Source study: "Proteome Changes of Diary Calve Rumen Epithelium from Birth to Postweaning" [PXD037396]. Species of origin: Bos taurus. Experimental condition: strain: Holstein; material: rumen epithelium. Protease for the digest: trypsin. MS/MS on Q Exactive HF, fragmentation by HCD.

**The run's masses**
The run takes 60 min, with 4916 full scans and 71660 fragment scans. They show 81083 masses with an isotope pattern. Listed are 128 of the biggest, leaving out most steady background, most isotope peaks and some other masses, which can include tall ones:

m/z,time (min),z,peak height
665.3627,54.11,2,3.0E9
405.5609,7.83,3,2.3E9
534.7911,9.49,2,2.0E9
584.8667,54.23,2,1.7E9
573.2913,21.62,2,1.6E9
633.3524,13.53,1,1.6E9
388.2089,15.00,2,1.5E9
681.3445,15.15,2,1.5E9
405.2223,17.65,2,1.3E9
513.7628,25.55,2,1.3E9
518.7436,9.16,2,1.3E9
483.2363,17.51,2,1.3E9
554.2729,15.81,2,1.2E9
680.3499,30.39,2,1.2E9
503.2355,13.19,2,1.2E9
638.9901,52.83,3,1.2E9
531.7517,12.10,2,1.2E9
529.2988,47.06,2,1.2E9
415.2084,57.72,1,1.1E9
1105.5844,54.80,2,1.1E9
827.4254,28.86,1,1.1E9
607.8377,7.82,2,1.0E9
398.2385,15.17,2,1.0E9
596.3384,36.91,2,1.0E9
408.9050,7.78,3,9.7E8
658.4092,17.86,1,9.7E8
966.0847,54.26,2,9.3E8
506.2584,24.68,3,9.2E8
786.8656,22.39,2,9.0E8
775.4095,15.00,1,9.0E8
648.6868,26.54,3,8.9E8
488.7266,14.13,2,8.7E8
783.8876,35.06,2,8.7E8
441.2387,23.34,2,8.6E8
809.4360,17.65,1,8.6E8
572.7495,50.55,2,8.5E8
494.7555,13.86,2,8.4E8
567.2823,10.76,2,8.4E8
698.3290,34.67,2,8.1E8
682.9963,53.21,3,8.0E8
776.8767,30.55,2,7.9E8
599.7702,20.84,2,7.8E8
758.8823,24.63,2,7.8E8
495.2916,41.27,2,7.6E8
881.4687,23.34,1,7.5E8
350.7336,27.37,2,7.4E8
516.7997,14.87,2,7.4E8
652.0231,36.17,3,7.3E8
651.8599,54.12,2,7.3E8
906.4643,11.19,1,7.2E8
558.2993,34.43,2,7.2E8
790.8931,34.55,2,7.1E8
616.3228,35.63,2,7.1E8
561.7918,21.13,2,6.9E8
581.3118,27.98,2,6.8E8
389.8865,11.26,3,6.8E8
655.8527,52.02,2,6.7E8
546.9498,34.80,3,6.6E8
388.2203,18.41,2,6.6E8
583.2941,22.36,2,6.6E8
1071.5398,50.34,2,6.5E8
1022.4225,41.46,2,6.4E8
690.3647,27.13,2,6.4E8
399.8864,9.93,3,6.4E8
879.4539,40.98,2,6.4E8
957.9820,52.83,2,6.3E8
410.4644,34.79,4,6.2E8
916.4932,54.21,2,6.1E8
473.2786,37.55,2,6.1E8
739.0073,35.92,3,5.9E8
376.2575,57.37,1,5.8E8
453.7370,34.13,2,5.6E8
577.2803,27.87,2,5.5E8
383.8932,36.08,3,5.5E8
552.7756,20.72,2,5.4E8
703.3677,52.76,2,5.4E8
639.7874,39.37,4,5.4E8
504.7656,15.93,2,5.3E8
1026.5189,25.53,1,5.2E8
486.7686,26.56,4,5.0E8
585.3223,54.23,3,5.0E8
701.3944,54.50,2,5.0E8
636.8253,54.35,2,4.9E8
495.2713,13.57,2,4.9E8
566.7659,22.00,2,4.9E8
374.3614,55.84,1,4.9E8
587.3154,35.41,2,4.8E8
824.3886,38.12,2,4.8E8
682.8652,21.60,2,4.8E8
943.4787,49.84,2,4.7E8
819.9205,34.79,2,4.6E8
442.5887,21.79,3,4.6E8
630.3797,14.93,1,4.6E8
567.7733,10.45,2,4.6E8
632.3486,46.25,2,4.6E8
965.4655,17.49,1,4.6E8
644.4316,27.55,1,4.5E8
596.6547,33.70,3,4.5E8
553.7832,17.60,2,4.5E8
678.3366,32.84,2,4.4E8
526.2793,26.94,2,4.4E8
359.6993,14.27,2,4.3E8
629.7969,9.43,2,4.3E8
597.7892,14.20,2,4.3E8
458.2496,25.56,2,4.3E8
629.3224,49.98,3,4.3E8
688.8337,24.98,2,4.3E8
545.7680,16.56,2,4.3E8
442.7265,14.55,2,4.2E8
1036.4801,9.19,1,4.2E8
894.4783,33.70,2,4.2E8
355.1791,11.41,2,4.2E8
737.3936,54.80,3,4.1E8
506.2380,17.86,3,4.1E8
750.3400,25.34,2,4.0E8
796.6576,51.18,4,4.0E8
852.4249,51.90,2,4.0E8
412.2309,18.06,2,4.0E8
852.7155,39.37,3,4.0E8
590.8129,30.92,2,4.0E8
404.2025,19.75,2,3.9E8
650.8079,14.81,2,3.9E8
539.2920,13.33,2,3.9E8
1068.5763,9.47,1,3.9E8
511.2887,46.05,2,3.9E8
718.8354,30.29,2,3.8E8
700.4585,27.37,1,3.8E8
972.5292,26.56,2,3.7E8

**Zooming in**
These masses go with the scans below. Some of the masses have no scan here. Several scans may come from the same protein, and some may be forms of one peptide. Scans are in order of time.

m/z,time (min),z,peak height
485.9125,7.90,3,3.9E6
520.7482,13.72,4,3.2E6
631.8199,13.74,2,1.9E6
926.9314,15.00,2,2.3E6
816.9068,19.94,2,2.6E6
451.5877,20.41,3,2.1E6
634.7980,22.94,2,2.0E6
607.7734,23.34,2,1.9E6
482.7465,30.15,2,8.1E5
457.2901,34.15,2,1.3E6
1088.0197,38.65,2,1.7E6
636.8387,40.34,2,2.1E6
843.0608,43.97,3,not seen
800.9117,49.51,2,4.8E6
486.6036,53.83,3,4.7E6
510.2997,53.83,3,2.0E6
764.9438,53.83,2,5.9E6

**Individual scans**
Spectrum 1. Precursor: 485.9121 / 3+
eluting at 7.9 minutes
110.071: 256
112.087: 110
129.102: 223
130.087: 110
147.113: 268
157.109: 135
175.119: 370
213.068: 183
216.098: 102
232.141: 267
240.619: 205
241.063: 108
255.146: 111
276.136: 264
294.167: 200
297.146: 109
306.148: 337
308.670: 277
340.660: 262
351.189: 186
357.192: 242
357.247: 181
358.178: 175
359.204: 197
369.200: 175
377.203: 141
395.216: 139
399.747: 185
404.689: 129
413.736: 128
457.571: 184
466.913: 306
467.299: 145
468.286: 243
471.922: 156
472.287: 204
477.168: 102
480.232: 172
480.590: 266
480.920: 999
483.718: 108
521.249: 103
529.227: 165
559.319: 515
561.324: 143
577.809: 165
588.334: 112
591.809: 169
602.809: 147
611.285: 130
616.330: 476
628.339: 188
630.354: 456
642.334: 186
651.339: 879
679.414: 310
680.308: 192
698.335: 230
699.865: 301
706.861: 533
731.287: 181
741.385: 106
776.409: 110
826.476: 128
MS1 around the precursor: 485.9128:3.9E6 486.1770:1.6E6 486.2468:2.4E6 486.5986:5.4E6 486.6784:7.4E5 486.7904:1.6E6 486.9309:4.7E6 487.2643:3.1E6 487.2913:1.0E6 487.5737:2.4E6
Sequence: GRHEAESQALTEK, 98%
From: BICD cargo adaptor 2 (BICD2, G3N3P0)
Fragment assignments: imm. H (110.071), imm. R-NH3 (112.087), y1-H2O (129.102), y1-NH3 (130.087), y1 (147.113), b4^2 (240.619), b5^2 (276.136), b6^2 (340.660), b3 (351.189), y3 (377.203), b4 (480.232), b9^2 (483.718), y5 (561.324), b6 (680.308), y7 (776.409)

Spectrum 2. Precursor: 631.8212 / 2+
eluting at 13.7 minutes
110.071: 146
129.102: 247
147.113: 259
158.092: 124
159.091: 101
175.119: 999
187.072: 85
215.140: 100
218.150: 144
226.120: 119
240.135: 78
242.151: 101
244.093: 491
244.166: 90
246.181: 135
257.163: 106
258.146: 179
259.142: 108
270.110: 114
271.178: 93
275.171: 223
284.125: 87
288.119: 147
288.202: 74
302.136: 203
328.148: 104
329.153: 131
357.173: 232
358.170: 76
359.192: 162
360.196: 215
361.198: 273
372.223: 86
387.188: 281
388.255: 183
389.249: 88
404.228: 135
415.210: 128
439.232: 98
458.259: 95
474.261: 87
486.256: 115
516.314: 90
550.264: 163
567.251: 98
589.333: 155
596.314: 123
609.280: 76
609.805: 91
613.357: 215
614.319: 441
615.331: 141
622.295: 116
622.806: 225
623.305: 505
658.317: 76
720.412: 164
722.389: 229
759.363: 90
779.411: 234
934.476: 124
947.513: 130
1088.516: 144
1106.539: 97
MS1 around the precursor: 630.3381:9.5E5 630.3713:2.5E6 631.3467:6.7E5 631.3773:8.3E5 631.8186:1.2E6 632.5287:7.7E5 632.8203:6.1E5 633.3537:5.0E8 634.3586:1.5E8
Sequence: RGDTVETLSER, 99%
From: Trifunctional purine biosynthetic protein adenosine-3 (GART, Q59A32)
Fragment assignments: y1-NH3 (158.092), y1 (175.119), b3 (329.153), prec-H2O^2 (622.806), prec-NH3^2 (623.305), b6 (658.317), b7 (759.363), y8 (934.476), b10 (1088.516), y10 (1106.539)

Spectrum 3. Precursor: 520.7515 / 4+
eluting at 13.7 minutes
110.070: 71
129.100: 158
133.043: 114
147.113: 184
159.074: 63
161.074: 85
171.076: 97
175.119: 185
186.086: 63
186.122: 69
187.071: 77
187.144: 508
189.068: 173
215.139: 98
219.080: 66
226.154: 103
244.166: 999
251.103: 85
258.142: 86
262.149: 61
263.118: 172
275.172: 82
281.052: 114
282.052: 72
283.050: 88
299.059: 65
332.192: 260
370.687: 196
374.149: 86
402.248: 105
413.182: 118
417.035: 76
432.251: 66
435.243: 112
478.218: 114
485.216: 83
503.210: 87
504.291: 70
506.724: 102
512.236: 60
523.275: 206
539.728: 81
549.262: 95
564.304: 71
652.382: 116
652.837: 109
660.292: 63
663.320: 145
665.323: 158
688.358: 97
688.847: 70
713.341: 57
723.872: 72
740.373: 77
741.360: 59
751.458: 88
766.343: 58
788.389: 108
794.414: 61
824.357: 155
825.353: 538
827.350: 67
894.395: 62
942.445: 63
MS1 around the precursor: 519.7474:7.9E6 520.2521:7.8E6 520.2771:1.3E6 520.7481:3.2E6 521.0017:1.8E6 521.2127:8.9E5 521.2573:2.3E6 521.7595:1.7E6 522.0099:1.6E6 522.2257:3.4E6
Sequence: TPSSTC[Carbamidomethyl]AAC[Carbamidomethyl]QQHVHLVQR, 90%
From: MICAL-like protein 1 (MICALL1, E1BBG2)
Fragment assignments: imm. H (110.070), imm. C(cam) (133.043), y1 (175.119), a3 (258.142), y3 (402.248), y9-NH3^2 (564.304), y5 (652.382), y10^2 (652.837), y11^2 (688.358), y12^2 (723.872), y6 (751.458)

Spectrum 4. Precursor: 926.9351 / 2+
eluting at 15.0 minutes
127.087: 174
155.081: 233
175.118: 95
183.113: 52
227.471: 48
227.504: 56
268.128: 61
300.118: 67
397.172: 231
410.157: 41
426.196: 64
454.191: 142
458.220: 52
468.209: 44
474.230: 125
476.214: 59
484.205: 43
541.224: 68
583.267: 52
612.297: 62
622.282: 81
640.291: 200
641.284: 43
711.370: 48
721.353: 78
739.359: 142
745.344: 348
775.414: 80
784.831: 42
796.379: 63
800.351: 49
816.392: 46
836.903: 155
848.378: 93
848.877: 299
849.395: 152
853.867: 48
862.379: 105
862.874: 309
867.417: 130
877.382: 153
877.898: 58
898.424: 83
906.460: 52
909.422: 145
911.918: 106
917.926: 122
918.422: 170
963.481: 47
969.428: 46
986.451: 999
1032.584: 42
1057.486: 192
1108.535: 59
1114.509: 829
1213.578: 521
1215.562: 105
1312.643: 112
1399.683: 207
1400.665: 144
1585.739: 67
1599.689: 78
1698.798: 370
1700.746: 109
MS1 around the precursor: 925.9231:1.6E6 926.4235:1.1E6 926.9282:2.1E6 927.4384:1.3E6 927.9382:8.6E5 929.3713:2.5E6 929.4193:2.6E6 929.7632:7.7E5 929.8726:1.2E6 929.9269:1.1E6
Sequence: GPP[Oxidation]GESVVGAP[Oxidation]GAP[Oxidation]GTP[Oxidation]GER, 75%; else anything else, 25%
From: Collagen alpha-1(VII) chain (COL7A1, A0AAA9TK71), if the peptide is right
Fragment assignments: a2 (127.087), b2 (155.081), y1 (175.118), b3 (268.128), int P[Oxidation]GE (300.118), int PP[Oxidation]GE (397.172), a5 (426.196), b5 (454.191), y4 (474.230), int PP[Oxidation]GES (484.205), b6 (541.224), int PP[Oxidation]GESV (583.267), a7 (612.297), b7-H2O (622.282), b7 (640.291), a8 (711.370), b8-H2O (721.353), b8 (739.359), y7 (745.344), b9 (796.379), b10 (867.417), y19^2 (898.424), prec-H2O^2 (917.926), prec-NH3^2 (918.422), y10-NH3 (969.428), y10 (986.451), y11 (1057.486), y12 (1114.509), y13 (1213.578), y14 (1312.643), y15 (1399.683), y17 (1585.739), y18 (1698.798)

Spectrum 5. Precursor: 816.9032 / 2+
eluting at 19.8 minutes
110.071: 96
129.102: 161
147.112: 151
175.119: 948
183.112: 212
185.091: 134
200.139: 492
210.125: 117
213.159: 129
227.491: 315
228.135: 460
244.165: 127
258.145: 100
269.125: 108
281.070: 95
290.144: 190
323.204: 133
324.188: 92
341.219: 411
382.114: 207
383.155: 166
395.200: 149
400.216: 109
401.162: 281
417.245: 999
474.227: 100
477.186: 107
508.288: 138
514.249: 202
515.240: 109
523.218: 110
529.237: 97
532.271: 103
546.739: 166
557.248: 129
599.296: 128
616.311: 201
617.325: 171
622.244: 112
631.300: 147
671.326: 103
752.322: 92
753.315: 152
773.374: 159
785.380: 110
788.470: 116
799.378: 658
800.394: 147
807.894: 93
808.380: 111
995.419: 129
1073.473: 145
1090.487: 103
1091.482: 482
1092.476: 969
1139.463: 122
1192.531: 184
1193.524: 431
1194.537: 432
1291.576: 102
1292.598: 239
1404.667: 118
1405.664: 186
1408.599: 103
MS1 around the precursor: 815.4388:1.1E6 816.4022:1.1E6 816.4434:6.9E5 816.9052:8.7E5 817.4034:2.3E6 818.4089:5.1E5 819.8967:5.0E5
Sequence: QVLVTPGN[Deamidated]AGTAC[Carbamidomethyl]SEK, 85%; else anything else, 15%
From: Trifunctional purine biosynthetic protein adenosine-3 (GART, Q59A32)
Fragment assignments: y1-H2O (129.102), y1 (147.112), a2 (200.139), b2-H2O (210.125), b2 (228.135), y2-H2O (258.145), b3-H2O (323.204), b3-NH3 (324.188), b3 (341.219), y4 (523.218), y11^2 (546.739), y7 (752.322), prec-H2O^2 (807.894), prec-NH3^2 (808.380), y10 (995.419), y11 (1092.476), y12 (1193.524), y12+i (1194.537), y13 (1292.598), y14 (1405.664)

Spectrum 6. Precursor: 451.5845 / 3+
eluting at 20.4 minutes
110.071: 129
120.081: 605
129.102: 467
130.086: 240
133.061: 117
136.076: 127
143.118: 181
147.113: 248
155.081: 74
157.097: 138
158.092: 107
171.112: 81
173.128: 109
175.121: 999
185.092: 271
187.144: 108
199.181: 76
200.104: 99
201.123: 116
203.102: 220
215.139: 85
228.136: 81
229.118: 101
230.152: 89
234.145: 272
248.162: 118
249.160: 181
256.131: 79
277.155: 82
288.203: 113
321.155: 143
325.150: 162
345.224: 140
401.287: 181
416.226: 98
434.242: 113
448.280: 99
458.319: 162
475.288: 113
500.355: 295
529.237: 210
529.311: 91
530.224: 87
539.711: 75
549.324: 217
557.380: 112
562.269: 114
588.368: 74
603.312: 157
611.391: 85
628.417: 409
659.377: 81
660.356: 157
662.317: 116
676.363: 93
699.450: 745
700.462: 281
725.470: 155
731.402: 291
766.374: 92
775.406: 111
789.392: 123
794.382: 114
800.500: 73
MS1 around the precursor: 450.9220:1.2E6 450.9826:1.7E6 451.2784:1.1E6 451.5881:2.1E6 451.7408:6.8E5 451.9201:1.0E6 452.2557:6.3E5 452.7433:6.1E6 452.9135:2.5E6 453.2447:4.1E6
Sequence: GREEGPPAVIVAR selected as M+2, 90%; else TKVEAFQTTISK, 5%
From: Collagen alpha-1(VII) chain (COL7A1, A0AAA9TK71)
Fragment assignments (best match): y1-NH3 (158.092), y1 (175.121), y3 (345.224), b5 (529.237), y5 (557.380), y6-NH3 (611.391), y6 (628.417), y7 (725.470), b8 (794.382)

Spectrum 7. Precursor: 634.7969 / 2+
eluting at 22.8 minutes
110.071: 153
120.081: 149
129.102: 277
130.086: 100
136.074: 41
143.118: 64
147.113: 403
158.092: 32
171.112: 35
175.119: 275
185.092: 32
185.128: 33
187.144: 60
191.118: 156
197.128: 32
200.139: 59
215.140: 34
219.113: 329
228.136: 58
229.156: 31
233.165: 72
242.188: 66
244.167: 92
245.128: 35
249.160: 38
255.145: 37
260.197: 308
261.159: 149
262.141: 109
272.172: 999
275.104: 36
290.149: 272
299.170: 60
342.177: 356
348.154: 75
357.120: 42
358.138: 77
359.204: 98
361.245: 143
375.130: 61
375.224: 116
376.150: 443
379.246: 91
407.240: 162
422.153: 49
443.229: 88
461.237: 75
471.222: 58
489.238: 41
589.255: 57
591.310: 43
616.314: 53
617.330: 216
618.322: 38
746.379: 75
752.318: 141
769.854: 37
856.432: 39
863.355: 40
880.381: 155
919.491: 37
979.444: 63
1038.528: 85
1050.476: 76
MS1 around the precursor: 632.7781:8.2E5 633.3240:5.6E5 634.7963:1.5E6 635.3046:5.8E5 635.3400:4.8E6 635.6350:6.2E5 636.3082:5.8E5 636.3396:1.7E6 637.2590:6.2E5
Sequence: FAAVQYSDDPR, 99%
From: Collagen alpha-1(VII) chain (COL7A1, A0AAA9TK71)
Fragment assignments: imm. F (120.081), imm. Y (136.074), y1-NH3 (158.092), y1 (175.119), a2 (191.118), b2 (219.113), y2-NH3 (255.145), y2 (272.172), b3 (290.149), int AVQ (299.170), y5 (589.255), y6 (752.318), y7-NH3 (863.355), y7 (880.381), y8 (979.444), y9 (1050.476)

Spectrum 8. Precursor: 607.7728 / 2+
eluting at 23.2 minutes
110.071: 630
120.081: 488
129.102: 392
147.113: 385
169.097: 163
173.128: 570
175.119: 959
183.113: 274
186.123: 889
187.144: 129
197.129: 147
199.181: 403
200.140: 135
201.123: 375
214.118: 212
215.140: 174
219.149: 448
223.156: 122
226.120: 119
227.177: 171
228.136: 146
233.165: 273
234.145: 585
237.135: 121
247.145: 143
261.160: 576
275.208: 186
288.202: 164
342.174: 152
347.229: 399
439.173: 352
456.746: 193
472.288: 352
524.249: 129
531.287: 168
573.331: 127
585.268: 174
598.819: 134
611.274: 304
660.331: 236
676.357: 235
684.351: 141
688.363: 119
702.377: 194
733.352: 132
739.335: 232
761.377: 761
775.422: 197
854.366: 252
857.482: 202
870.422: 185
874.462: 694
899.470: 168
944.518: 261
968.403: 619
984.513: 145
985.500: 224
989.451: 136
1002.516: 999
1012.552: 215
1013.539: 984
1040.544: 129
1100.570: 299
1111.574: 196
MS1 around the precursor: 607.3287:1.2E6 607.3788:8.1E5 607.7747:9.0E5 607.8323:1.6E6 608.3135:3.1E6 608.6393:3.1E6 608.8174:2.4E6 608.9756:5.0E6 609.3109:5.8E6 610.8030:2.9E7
Sequence: VFNDQSFSDR, 99%
From: ubiquitinyl hydrolase 1 (OTUB2, A0AAA9TLW8)
Fragment assignments: imm. F (120.081), y1 (175.119), a2 (219.149), b2 (247.145), y4 (524.249), y5 (611.274), y6 (739.335), y7 (854.366), y8 (968.403)

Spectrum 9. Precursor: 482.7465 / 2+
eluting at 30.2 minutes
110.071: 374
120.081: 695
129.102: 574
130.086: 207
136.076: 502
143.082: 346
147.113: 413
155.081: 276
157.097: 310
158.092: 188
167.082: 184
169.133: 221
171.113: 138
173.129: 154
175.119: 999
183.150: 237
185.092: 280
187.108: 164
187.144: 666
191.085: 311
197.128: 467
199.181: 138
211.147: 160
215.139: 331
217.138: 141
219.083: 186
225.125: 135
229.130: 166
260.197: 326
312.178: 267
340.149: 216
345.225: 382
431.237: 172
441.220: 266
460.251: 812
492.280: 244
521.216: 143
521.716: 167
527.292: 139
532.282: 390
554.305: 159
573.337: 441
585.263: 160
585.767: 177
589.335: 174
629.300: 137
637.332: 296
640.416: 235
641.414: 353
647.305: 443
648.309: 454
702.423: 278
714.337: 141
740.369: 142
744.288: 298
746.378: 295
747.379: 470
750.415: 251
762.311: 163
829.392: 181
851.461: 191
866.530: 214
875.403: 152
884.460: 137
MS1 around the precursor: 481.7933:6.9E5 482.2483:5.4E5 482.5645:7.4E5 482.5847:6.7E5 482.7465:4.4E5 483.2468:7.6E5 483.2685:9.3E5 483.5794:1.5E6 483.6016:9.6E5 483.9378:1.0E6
Sequence: [Gln->pyro-Glu]-QLDALEHR, 99%
From: MICAL-like protein 1 (MICALL1, E1BBG2)
Fragment assignments: imm. H (110.071), y1-NH3 (158.092), y1 (175.119), a2 (197.128), b2 (225.125), y2 (312.178), b3 (340.149), y3 (441.220), y4 (554.305), y6 (740.369)
Another precursor seems to contribute: EMDRETLIDVAR, charge 3, m/z 483.25; its peaks: y3 (345.225), y4 (460.251), y5 (573.337), b6 (762.311)

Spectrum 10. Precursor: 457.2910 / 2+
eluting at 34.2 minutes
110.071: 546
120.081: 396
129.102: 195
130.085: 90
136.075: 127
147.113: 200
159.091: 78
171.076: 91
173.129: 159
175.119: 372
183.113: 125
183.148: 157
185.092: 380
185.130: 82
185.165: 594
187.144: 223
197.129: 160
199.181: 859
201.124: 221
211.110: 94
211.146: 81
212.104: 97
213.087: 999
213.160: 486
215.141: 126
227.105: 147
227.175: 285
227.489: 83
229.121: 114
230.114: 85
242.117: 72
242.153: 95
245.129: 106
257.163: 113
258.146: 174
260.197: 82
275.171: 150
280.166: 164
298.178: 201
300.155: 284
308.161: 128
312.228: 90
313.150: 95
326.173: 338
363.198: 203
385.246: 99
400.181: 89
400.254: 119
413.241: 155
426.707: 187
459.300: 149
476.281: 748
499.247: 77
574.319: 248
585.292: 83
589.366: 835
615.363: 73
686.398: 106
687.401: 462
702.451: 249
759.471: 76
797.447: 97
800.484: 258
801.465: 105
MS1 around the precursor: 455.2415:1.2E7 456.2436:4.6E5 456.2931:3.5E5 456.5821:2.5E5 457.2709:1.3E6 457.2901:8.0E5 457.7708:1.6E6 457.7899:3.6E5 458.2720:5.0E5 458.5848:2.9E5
Sequence: ILIDALQK, 99%
From: Renin receptor (ATP6AP2, P81134)
Fragment assignments: y1-H2O (129.102), y1-NH3 (130.085), y1 (147.113), a2 (199.181), b2 (227.175), y2-H2O (257.163), y2-NH3 (258.146), y2 (275.171), int IDA (300.155), int LIDA (413.241), y4 (459.300), y5 (574.319), y6 (687.401), y7 (800.484)

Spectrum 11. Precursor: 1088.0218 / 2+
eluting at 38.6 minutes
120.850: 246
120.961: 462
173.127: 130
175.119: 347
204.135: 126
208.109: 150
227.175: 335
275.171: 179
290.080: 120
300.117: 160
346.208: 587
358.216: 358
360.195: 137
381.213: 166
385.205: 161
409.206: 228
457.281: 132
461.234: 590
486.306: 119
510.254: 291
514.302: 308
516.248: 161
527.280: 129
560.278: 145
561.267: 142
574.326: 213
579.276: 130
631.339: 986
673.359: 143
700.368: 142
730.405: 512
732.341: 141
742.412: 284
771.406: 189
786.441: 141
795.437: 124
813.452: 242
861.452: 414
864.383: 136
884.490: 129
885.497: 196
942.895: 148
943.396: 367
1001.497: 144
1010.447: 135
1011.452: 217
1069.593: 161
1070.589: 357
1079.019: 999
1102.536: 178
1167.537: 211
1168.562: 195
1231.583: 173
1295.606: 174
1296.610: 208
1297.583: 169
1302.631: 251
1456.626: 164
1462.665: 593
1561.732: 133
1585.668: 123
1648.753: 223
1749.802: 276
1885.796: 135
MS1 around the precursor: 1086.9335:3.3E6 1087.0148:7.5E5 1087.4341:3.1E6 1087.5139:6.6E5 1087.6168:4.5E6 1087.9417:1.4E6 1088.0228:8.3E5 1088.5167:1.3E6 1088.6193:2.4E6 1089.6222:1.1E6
Sequence: QPTVTSVC[Carbamidomethyl]AETAQELAEGQR, 99%
From: PDZ and LIM domain 5 (PDLIM5, A0A3Q1N6S6)
Fragment assignments: y1 (175.119), b2-H2O (208.109), y3 (360.195), b4-NH3 (409.206), b5-NH3 (510.254), b5 (527.280), y5 (560.278), y6 (673.359), y9 (1001.497), prec-H2O^2 (1079.019), y10 (1102.536), y11 (1231.583), y12 (1302.631), y13 (1462.665), y14 (1561.732), y15 (1648.753), y16 (1749.802)

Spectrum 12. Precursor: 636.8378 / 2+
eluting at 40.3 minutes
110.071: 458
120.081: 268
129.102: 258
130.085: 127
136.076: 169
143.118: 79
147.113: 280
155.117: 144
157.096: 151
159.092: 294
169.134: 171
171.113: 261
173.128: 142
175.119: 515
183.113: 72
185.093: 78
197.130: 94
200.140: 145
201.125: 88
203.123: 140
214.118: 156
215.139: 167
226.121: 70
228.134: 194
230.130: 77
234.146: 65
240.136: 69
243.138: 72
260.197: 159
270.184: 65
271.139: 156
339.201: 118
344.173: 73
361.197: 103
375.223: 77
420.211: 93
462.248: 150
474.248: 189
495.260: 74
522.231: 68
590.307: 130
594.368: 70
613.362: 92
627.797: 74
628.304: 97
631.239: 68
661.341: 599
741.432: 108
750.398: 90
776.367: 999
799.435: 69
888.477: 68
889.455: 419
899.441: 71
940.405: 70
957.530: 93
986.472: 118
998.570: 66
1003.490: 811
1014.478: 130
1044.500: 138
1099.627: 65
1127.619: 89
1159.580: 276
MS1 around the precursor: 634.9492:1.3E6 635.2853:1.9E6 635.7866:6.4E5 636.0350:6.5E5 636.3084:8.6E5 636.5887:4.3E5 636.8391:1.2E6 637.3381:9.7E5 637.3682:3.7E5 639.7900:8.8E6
Sequence: LGVNLDAQTWR, 99%
From: Trifunctional purine biosynthetic protein adenosine-3 (GART, Q59A32)
Fragment assignments: int GV-CO (129.102), a2 (143.118), int GV (157.096), imm. W (159.092), b2 (171.113), y1 (175.119), int NL-CO (200.140), int VN (214.118), int NL (228.134), b3 (270.184), int GVN (271.139), y2-NH3 (344.173), y2 (361.197), y3 (462.248), y4 (590.307), y5 (661.341), y6 (776.367), y7 (889.455), y8-NH3 (986.472), y8 (1003.490), y10 (1159.580)

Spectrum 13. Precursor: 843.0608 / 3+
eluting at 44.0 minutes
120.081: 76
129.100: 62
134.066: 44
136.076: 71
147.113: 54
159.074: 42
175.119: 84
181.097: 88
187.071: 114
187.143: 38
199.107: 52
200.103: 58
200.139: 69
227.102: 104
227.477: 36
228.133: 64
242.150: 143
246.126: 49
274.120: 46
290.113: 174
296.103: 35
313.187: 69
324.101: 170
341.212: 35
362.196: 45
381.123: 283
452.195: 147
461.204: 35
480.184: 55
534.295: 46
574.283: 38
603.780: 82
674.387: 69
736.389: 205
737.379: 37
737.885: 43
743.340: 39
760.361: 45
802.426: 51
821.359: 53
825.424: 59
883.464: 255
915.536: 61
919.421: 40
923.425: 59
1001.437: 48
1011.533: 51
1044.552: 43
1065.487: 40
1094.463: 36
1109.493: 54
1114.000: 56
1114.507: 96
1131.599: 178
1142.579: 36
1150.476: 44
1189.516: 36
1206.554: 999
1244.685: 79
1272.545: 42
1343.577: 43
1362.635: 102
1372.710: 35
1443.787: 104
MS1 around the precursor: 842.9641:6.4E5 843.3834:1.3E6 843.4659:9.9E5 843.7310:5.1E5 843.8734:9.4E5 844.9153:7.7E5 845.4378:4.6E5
Sequence: DALPEYSTFDMNMKPVAQEPSR selected as M+1, 75%; else anything else, 25%
From: Large ribosomal subunit protein bL19m (MRPL19, Q2HJI0), if the peptide is right
Fragment assignments: imm. F (120.081), imm. Y (136.076), a2 (159.074), y1 (175.119), b2 (187.071), y13-NH3^2 (743.340), y8 (883.464), y16^2 (919.421), y18^2 (1065.487), y19^2 (1114.000), y19^2+i (1114.507), y10 (1142.579)

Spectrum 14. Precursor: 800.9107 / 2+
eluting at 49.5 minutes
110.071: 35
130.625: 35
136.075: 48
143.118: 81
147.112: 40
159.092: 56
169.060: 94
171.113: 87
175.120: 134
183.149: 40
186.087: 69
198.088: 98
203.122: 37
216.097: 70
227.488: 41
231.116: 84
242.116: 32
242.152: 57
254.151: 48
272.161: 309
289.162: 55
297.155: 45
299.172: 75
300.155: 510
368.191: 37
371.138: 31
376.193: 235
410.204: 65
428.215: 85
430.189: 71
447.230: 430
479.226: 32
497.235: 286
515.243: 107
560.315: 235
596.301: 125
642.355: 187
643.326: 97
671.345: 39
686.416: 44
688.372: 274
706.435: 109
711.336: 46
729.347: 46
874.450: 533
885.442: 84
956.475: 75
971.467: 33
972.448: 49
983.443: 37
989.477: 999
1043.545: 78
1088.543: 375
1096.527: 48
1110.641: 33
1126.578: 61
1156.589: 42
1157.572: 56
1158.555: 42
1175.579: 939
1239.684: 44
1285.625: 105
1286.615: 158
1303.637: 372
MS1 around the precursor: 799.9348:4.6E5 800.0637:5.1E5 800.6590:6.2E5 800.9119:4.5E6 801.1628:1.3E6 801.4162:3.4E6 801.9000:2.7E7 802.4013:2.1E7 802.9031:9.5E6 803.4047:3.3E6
Sequence: VMMLGLAGADPEQLR, 90%
From: Collagen alpha-1(VII) chain (COL7A1, A0AAA9TK71)
Fragment assignments: y1 (175.120), a2 (203.122), b2 (231.116), y5 (642.355), y8 (885.442), y9 (956.475), y11 (1126.578), y12 (1239.684)

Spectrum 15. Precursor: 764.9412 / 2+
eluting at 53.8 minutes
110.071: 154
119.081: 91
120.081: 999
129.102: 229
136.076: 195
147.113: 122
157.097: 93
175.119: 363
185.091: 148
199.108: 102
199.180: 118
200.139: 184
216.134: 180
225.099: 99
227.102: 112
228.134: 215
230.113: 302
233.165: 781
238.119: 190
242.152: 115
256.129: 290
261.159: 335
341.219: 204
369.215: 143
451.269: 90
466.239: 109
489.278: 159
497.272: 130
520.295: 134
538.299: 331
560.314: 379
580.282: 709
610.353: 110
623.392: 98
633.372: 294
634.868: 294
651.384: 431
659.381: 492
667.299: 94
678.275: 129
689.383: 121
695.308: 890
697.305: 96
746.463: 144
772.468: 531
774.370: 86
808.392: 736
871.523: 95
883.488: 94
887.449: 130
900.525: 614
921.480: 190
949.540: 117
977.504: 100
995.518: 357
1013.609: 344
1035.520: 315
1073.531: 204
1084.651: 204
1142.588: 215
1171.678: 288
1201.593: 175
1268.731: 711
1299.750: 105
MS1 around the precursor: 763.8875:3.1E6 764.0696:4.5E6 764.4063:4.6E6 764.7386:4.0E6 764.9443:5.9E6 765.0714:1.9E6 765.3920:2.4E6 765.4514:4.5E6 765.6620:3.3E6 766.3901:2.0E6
Sequence: IFPSALQLVASGAVR, 99%
From: Trifunctional purine biosynthetic protein adenosine-3 (GART, Q59A32)
Fragment assignments: imm. F (120.081), y1 (175.119), int GAV (228.134), a2 (233.165), int PSA-H2O (238.119), int PSA (256.129), b2 (261.159), int QLV (341.219), int PSAL (369.215), y5 (489.278), int PSALQ (497.272), y6 (560.314), int PSALQL (610.353), y13^2 (634.868), y7 (659.381), y8 (772.468), y9 (900.525), y10 (1013.609), y11 (1084.651), y12 (1171.678), y13 (1268.731)

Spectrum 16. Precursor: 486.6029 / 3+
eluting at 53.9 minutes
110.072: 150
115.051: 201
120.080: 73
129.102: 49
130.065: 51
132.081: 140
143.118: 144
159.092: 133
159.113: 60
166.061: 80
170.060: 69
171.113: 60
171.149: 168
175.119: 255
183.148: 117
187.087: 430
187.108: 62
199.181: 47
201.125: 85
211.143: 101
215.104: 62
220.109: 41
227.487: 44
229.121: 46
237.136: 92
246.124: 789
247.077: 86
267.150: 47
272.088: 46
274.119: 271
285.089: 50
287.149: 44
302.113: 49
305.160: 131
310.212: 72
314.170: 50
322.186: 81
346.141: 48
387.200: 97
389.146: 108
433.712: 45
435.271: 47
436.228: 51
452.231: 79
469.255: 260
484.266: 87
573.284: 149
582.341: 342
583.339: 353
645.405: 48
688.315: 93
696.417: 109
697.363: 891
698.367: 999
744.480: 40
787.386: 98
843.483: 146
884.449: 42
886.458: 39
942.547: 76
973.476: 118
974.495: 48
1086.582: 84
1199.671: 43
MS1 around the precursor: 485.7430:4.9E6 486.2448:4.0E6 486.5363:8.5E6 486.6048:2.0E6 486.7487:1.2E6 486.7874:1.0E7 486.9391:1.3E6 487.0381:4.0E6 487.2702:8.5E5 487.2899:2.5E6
Sequence: GLMDVVFLVHATR, 99%
From: Collagen alpha-1(VII) chain (COL7A1, A0AAA9TK71)
Fragment assignments: imm. H (110.072), imm. F (120.080), a2 (143.118), b2 (171.113), y1 (175.119), y4 (484.266), y5 (583.339), y6 (696.417), y7 (843.483), y8 (942.547)
Another precursor seems to contribute: VVVHPLVLLSVVDHFNR, charge 4, m/z 486.54; its peaks: b4 (435.271), y3 (436.228), b6 (645.405), y5 (688.315), b7 (744.480), y6 (787.386), y7 (886.458)

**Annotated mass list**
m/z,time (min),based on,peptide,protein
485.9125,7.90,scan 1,GRHEAESQALTEK,BICD2
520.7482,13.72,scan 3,TPSSTC[Carbamidomethyl]AAC[Carbamidomethyl]QQHVHLVQR,MICALL1
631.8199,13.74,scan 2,RGDTVETLSER,GART
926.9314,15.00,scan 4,GPP[Oxidation]GESVVGAP[Oxidation]GAP[Oxidation]GTP[Oxidation]GER (uncertain),"COL7A1, if the peptide is right"
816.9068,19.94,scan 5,QVLVTPGN[Deamidated]AGTAC[Carbamidomethyl]SEK,GART
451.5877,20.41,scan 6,GREEGPPAVIVAR selected as M+2,COL7A1
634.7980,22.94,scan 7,FAAVQYSDDPR,COL7A1
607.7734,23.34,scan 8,VFNDQSFSDR,OTUB2
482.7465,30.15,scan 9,[Gln->pyro-Glu]-QLDALEHR,MICALL1
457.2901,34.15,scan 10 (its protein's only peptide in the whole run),ILIDALQK,ATP6AP2 (rests on one peptide)
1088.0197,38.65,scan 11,QPTVTSVC[Carbamidomethyl]AETAQELAEGQR,PDLIM5
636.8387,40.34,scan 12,LGVNLDAQTWR,GART
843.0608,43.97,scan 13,DALPEYSTFDMNMKPVAQEPSR selected as M+1 (uncertain),"MRPL19, if the peptide is right"
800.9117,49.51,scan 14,VMMLGLAGADPEQLR,COL7A1
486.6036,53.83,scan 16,GLMDVVFLVHATR,COL7A1
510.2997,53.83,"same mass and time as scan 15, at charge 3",IFPSALQLVASGAVR,GART
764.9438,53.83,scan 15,IFPSALQLVASGAVR,GART

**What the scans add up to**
- Scans 2, 5, 12 and 15: 4 peptides of Trifunctional purine biosynthetic protein adenosine-3 (GART, Q59A32). These scans cover residues 29-44, 698-708, 965-975 and 983-997 of its 1010 residues.
- Scans 3 and 9: 2 peptides of MICAL-like protein 1 (MICALL1, E1BBG2). These scans cover residues 159-176 and 684-691 of its 853 residues.
- Scans 6, 7, 14 and 16: 4 peptides of Collagen alpha-1(VII) chain (COL7A1, A0AAA9TK71). These scans cover residues 79-89, 667-679, 1048-1060 and 1184-1198 of its 2930 residues. Scan 4 may belong here too.